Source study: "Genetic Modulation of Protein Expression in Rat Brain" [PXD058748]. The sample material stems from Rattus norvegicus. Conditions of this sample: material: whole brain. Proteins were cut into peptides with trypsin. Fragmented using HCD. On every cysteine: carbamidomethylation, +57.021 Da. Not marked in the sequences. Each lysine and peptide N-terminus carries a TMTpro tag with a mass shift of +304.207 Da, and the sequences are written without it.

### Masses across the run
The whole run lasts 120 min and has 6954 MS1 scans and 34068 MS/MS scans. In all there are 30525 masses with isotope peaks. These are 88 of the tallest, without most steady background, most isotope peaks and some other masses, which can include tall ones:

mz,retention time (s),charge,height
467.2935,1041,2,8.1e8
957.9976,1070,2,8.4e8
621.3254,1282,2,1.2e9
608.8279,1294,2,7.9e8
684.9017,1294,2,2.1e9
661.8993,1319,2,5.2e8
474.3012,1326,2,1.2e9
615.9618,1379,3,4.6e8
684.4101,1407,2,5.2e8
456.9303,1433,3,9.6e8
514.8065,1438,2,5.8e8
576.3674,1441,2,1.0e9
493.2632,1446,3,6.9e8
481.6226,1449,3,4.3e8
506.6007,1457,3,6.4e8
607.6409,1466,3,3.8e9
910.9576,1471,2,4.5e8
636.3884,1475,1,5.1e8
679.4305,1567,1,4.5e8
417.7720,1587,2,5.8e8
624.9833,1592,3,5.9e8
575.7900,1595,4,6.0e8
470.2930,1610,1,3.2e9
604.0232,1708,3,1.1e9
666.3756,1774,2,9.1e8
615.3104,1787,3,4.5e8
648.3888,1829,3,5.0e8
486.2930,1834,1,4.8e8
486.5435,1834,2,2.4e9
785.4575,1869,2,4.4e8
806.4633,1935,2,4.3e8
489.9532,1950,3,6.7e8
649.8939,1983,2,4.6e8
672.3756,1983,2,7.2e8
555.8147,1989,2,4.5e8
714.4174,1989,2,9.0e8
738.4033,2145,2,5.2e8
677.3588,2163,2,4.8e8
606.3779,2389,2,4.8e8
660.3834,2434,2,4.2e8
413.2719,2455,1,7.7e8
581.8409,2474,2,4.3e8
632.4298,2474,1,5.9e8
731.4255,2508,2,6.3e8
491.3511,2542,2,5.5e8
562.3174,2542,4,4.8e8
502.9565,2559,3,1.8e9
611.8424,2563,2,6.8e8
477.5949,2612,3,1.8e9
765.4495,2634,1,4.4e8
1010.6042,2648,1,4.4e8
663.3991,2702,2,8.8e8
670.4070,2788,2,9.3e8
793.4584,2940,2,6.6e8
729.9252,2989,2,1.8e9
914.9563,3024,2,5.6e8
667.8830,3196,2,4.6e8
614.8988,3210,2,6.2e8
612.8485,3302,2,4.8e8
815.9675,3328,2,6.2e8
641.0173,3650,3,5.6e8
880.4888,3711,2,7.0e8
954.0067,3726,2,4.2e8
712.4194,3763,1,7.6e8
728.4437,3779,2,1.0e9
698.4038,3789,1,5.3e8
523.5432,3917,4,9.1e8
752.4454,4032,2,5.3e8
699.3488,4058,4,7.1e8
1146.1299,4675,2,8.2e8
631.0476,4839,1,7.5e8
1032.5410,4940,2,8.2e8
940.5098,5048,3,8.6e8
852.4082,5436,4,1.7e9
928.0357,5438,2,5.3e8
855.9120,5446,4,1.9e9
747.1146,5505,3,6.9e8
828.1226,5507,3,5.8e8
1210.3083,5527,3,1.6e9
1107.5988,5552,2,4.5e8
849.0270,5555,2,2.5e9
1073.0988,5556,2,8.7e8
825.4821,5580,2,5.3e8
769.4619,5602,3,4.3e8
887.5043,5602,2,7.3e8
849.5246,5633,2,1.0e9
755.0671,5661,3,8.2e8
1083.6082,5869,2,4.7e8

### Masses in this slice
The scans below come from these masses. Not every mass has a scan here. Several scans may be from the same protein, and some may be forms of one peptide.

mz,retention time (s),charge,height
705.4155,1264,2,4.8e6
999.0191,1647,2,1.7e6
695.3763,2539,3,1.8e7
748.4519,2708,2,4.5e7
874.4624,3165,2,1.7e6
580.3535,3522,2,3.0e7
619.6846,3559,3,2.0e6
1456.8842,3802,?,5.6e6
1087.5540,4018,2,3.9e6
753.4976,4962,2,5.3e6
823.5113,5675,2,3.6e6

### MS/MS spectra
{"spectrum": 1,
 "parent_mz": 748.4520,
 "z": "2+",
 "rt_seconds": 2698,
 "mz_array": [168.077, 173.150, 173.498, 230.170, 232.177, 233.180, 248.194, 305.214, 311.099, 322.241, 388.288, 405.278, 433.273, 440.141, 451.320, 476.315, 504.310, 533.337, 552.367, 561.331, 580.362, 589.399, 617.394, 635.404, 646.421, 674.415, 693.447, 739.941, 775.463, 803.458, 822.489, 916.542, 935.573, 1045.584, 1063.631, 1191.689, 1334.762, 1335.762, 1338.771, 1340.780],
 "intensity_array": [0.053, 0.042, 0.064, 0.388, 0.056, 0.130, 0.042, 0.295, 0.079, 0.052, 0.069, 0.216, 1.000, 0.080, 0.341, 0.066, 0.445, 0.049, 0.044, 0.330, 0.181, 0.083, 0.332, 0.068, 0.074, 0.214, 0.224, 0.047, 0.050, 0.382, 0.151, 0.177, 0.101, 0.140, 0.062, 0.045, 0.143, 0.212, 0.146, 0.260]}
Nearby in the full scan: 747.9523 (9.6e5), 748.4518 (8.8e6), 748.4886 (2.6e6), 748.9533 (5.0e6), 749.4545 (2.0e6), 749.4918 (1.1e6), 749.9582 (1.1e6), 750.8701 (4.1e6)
Peptide: QQLELEK
Estimated confidence: 0.98
Source protein: Alpha-1-acid glycoprotein (Orm1, P02764)
Peaks accounted for: 305.214 [cleaved tag] | 405.278 [a1] | 433.273 [b1] | 451.320 [y1] | 533.337 [a2] | 561.331 [b2] | 580.362 [y2] | 646.421 [a3] | 674.415 [b3] | 693.447 [y3] | 739.941 [p-NH3²⁺] | 775.463 [a4] | 803.458 [b4] | 822.489 [y4] | 916.542 [b5] | 935.573 [y5] | 1045.584 [b6] | 1063.631 [y6]

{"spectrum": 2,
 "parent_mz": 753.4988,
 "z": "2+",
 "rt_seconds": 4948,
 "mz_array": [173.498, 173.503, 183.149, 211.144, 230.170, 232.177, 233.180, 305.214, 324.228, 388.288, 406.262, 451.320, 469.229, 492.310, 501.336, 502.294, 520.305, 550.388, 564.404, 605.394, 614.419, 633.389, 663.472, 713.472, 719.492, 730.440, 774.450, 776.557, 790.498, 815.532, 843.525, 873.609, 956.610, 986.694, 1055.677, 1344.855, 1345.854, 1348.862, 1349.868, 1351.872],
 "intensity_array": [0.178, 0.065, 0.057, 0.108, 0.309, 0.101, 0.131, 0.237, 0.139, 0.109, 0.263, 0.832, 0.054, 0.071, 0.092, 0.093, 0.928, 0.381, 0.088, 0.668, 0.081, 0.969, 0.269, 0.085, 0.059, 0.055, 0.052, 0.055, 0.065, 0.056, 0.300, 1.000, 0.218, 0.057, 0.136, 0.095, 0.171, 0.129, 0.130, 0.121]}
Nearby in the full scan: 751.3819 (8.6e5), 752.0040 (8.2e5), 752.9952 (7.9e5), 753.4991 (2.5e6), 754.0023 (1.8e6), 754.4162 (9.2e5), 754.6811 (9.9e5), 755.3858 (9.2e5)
Peptide: GSALPLVLK
Estimated confidence: 0.70
Other candidates: GSLAPLVLK, probability 0.05
The peaks leave doubt about the order of one residue pair.
Peaks accounted for (best match): 183.149 [int(LP-CO)] | 211.144 [int(LP)] | 305.214 [cleaved tag] | 324.228 [int(LPL)] | 451.320 [y1] | 492.310 [a3] | 502.294 [b3-H2O] | 520.305 [b3] | 564.404 [y2] | 605.394 [a4] | 633.389 [b4] | 663.472 [y3] | 730.440 [b5] | 776.557 [y4] | 815.532 [a6] | 843.525 [b6] | 873.609 [y5] | 986.694 [y6] | 1055.677 [b8]

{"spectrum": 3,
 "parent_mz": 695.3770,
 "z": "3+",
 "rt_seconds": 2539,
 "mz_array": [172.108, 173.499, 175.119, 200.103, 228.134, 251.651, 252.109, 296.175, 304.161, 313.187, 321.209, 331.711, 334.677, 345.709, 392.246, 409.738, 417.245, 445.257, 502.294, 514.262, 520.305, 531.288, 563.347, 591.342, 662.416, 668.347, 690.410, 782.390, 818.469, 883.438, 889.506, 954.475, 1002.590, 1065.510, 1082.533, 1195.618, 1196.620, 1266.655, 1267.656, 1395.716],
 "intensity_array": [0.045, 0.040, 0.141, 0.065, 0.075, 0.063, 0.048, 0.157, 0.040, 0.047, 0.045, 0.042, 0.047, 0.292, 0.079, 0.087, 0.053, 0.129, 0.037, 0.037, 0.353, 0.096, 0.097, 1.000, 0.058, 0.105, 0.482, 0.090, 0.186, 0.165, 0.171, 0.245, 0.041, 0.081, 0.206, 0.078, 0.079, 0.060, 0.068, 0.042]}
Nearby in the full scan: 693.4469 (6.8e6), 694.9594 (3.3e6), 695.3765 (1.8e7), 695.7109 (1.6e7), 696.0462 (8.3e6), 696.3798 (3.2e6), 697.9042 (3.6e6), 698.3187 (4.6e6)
Peptide: SQAVQALQATNHNLER
Estimated confidence: 0.99
Source protein: Ubiquitin carboxyl-terminal hydrolase (Usp13, A0ABK0M4U5)
Peaks accounted for: 172.108 [int(QA-CO)] | 175.119 [y1] | 200.103 [int(QA)] | 228.134 [int(VQ)] | 252.109 [int(NH)] | 304.161 [y2] | 313.187 [int(QAL)] | 334.677 [y5²⁺] | 392.246 [b1] | 417.245 [y3] | 502.294 [b2-H2O] | 514.262 [y4-NH3] | 520.305 [b2] | 531.288 [y4] | 563.347 [a3] | 591.342 [b3] | 662.416 [a4] | 668.347 [y5] | 690.410 [b4] | 782.390 [y6] | 818.469 [b5] | 883.438 [y7] | 889.506 [b6] | 954.475 [y8] | 1002.590 [b7] | 1065.510 [y9-NH3] | 1082.533 [y9] | 1195.618 [y10] | 1196.620 [y10 M+1] | 1266.655 [y11] | 1267.656 [y11 M+1]

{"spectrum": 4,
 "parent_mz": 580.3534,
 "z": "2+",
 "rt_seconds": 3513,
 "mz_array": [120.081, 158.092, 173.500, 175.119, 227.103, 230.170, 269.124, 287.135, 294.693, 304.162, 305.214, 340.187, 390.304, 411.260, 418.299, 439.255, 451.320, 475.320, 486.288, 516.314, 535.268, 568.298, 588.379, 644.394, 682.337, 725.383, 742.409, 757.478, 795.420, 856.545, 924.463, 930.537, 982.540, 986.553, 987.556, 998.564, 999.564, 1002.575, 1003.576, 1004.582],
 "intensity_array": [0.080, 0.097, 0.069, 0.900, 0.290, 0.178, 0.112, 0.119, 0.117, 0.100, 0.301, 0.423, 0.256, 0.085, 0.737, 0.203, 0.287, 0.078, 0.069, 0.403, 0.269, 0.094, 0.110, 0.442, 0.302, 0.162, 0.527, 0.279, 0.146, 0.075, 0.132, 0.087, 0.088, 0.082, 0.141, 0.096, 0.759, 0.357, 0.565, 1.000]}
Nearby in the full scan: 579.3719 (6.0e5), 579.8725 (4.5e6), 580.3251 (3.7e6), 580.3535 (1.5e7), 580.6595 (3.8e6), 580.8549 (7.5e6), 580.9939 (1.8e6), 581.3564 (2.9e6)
Peptide: IPELVER
Estimated confidence: 0.50
Other candidates: LPELVER, probability 0.50
The sequence fits with Ile and with Leu.
Source protein: Methylmalonate-semialdehyde/malonate-semialdehyde dehydrogenase [acylating], mitochondrial (Aldh6a1, Q02253)
Peaks accounted for (best match): 158.092 [y1-NH3] | 175.119 [y1] | 287.135 [y2-NH3] | 304.162 [y2] | 305.214 [cleaved tag] | 340.187 [int(PEL)] | 390.304 [a1] | 418.299 [b1] | 439.255 [int(PELV)] | 516.314 [y4] | 568.298 [int(PELVE)] | 644.394 [b3] | 725.383 [y6-NH3] | 742.409 [y6] | 757.478 [b4] | 856.545 [b5]

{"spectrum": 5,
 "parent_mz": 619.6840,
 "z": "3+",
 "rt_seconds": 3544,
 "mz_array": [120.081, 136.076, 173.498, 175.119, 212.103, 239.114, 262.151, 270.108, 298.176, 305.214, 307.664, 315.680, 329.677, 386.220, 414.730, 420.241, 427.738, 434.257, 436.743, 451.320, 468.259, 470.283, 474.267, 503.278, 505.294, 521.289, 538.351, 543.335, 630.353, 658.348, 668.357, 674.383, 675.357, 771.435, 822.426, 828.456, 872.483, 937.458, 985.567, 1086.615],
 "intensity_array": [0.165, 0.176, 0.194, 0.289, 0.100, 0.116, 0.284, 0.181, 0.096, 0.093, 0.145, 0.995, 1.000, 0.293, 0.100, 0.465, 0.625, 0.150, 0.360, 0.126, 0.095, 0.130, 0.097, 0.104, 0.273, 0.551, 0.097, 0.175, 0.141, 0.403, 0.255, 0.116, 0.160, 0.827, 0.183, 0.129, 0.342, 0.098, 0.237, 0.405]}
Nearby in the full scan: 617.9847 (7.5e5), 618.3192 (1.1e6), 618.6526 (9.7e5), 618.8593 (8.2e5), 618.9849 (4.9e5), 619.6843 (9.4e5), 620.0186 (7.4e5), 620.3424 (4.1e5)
Peptide: DTHLTITPTVLGER
Estimated confidence: 0.99
Source protein: Sedoheptulokinase (Shpk, A6HGI8)
Peaks accounted for: 175.119 [y1] | 239.114 [int(TH)] | 298.176 [int(PTV)] | 305.214 [cleaved tag] | 329.677 [b3²⁺] | 386.220 [b4²⁺] | 420.241 [b1] | 427.738 [b5-H2O²⁺] | 436.743 [b5²⁺] | 474.267 [y4] | 503.278 [b2-H2O] | 521.289 [b2] | 630.353 [a3] | 658.348 [b3] | 674.383 [y6] | 771.435 [b4] | 872.483 [b5] | 985.567 [b6] | 1086.615 [b7]

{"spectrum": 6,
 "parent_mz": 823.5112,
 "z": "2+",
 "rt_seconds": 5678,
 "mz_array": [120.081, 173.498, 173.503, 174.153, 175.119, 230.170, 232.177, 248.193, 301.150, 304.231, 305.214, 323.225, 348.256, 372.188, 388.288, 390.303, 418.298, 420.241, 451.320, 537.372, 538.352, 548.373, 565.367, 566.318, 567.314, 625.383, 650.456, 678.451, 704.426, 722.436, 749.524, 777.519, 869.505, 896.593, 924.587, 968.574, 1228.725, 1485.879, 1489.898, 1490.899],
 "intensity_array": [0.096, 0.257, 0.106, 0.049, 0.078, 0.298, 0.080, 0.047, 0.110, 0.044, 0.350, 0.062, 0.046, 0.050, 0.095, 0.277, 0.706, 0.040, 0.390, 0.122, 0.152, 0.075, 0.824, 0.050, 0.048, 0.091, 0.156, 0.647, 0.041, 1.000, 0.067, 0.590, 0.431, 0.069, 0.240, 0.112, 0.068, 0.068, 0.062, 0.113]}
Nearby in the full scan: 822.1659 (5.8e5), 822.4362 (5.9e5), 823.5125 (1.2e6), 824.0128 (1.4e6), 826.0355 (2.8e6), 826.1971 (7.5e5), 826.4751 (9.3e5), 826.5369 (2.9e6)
Peptide: LFIVFPSSK
Estimated confidence: 0.99
Source protein: Hemoglobin alpha, adult chain 3 (Hba-a1, A0A0A0MP82) (or a close relative)
Peaks accounted for: 120.081 [imm. F] | 305.214 [cleaved tag] | 390.303 [a1] | 418.298 [b1] | 451.320 [y1] | 537.372 [a2] | 538.352 [y2] | 565.367 [b2] | 625.383 [y3] | 650.456 [a3] | 678.451 [b3] | 704.426 [y4-H2O] | 722.436 [y4] | 749.524 [a4] | 777.519 [b4] | 869.505 [y5] | 896.593 [a5] | 924.587 [b5] | 968.574 [y6] | 1228.725 [y8]

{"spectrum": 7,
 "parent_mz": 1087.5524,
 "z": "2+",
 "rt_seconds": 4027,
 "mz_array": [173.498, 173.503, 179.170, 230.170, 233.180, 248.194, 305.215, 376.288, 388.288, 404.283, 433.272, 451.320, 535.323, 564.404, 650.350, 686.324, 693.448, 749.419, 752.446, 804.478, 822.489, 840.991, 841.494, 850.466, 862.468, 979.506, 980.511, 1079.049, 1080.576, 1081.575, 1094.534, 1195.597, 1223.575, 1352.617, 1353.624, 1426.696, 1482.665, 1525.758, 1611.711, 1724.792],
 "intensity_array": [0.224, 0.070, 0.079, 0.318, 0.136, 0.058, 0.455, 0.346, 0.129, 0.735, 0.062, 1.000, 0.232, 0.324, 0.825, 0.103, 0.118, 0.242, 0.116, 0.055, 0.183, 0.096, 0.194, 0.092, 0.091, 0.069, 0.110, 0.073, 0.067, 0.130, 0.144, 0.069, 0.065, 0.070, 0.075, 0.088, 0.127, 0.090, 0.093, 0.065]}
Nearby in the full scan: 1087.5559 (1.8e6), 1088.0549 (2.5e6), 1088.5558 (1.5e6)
Peptide: VMDVTEDEEEEIK
Estimated confidence: 0.99
Source protein: Misshapen-like kinase 1 (Mink1, F1LP90)
Peaks accounted for: 305.215 [cleaved tag] | 376.288 [a1] | 404.283 [b1] | 451.320 [y1] | 535.323 [b2] | 564.404 [y2] | 650.350 [b3] | 693.448 [y3] | 749.419 [b4] | 804.478 [y4-H2O] | 822.489 [y4] | 850.466 [b5] | 979.506 [b6] | 1079.049 [p-NH3²⁺] | 1080.576 [y6] | 1094.534 [b7] | 1195.597 [y7] | 1223.575 [b8] | 1352.617 [b9] | 1353.624 [b9 M+1]

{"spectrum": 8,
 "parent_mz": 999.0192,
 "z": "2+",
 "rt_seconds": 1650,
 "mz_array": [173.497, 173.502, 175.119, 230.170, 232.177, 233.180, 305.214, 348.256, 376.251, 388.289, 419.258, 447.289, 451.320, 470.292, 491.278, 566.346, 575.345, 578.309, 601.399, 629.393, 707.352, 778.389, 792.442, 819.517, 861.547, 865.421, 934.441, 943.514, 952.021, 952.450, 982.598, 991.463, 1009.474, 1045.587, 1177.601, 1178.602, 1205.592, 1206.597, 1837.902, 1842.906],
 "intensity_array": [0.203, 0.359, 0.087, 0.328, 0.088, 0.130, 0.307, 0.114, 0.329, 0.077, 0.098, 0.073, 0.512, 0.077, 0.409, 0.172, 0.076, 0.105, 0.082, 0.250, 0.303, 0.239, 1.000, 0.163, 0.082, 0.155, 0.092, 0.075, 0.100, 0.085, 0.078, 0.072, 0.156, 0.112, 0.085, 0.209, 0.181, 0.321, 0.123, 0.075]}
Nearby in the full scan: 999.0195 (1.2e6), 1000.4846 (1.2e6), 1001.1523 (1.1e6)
Peptide: ADSEASSGPVPEDK
Estimated confidence: 0.99
Source protein: SLIT-ROBO Rho GTPase-activating protein 1 (Srgap1, F1M287)
Peaks accounted for: 305.214 [cleaved tag] | 348.256 [a1] | 376.251 [b1] | 451.320 [y1] | 491.278 [b2] | 566.346 [y2] | 578.309 [b3] | 707.352 [b4] | 778.389 [b5] | 792.442 [y4] | 865.421 [b6] | 934.441 [b7-H2O] | 952.450 [b7] | 991.463 [b8-H2O] | 1009.474 [b8] | 1045.587 [y7] | 1177.601 [a10] | 1205.592 [b10]

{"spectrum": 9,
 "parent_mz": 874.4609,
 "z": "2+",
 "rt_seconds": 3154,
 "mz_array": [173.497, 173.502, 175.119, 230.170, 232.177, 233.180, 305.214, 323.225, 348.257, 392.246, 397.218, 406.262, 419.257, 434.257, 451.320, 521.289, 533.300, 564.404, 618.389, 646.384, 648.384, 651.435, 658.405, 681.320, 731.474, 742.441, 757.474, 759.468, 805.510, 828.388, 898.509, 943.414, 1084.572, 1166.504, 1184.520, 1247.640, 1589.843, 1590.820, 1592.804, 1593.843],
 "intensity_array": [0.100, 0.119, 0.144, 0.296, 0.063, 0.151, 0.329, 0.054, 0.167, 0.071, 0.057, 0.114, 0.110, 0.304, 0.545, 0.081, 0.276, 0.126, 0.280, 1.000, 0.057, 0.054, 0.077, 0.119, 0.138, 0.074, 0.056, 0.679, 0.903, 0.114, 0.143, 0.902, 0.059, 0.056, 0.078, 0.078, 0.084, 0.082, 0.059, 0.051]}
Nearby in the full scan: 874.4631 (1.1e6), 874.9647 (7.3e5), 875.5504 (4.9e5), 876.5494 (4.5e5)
Peptide: ESCFDPGSIK
Estimated confidence: 0.99
Source protein: CUB and Sushi multiple domains 2 (Csmd2, A0ABK0LJ80)
Peaks accounted for: 305.214 [cleaved tag] | 406.262 [a1] | 434.257 [b1] | 451.320 [y1] | 521.289 [b2] | 564.404 [y2] | 651.435 [y3] | 681.320 [b3] | 805.510 [y5] | 828.388 [b4] | 943.414 [b5] | 1166.504 [b8-H2O] | 1184.520 [b8]

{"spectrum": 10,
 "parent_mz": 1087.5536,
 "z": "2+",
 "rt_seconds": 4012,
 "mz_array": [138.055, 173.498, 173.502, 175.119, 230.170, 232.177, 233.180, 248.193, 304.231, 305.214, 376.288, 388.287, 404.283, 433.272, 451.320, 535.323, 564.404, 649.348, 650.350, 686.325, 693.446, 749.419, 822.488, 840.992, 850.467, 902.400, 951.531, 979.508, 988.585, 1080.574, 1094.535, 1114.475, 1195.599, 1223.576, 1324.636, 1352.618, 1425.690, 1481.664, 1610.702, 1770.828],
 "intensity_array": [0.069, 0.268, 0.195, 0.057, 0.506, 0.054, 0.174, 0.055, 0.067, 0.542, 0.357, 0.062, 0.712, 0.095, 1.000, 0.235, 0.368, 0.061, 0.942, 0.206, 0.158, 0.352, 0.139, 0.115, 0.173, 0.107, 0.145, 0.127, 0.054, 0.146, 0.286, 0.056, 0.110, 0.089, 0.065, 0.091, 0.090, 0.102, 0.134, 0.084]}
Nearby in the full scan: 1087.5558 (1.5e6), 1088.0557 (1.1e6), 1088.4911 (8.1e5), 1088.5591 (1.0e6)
Same precursor as scan 7 and at about the same time. The peaks in common include that scan's b8, b9, y1, y2, y3, y4, y6 and y7.
Peptide: VMDVTEDEEEEIK
Estimated confidence: 0.99
Source protein: Misshapen-like kinase 1 (Mink1, F1LP90)
Peaks accounted for: 305.214 [cleaved tag] | 376.288 [a1] | 404.283 [b1] | 451.320 [y1] | 535.323 [b2] | 564.404 [y2] | 650.350 [b3] | 693.446 [y3] | 749.419 [b4] | 822.488 [y4] | 850.467 [b5] | 951.531 [y5] | 979.508 [b6] | 1080.574 [y6] | 1094.535 [b7] | 1195.599 [y7] | 1223.576 [b8] | 1324.636 [y8] | 1352.618 [b9] | 1425.690 [y9] | 1481.664 [b10] | 1610.702 [b11] | 1770.828 [y12]

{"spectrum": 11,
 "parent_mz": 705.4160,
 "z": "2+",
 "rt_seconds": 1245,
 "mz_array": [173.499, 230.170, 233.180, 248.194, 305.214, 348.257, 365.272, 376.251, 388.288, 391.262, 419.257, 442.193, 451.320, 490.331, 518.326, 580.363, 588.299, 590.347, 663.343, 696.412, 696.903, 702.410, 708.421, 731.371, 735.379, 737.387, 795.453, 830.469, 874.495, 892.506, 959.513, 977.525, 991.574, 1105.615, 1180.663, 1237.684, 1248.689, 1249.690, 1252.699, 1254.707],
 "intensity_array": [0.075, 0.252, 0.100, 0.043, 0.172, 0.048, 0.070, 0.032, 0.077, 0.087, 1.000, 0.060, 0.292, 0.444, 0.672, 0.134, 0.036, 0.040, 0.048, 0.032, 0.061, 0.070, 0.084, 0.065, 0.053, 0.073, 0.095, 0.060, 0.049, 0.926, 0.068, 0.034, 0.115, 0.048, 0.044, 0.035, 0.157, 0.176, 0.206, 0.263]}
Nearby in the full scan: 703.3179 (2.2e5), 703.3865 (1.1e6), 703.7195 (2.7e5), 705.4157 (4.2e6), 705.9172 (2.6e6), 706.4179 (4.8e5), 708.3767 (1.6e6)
Peptide: NVPSQEK
Estimated confidence: 0.99
Source protein: Sodium-driven chloride bicarbonate exchanger (Slc4a10, Q80ZA5) (or a close relative)
Peaks accounted for: 305.214 [cleaved tag] | 391.262 [a1] | 419.257 [b1] | 442.193 [int(PSQE)] | 451.320 [y1] | 490.331 [a2] | 518.326 [b2] | 580.363 [y2] | 696.412 [p-H2O²⁺] | 696.903 [p-NH3²⁺] | 702.410 [b4] | 708.421 [y3] | 795.453 [y4] | 830.469 [b5] | 874.495 [y5-H2O] | 892.506 [y5] | 959.513 [b6] | 991.574 [y6]

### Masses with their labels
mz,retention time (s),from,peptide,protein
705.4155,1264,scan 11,NVPSQEK,Slc4a10 (or a close relative)
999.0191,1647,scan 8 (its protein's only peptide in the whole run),ADSEASSGPVPEDK,Srgap1 (rests on one peptide)
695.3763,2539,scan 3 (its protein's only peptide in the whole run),SQAVQALQATNHNLER,Usp13 (rests on one peptide)
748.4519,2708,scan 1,QQLELEK,Orm1
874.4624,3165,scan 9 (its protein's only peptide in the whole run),ESCFDPGSIK,Csmd2 (rests on one peptide)
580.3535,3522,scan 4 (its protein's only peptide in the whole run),IPELVER (I or L uncertain),Aldh6a1 (rests on one peptide)
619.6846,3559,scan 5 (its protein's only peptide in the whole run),DTHLTITPTVLGER,Shpk (rests on one peptide)
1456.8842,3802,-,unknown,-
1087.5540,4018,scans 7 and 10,VMDVTEDEEEEIK,Mink1
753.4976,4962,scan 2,GSALPLVLK (uncertain),-
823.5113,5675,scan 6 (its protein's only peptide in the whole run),LFIVFPSSK,Hba-a1 (or a close relative) (rests on one peptide)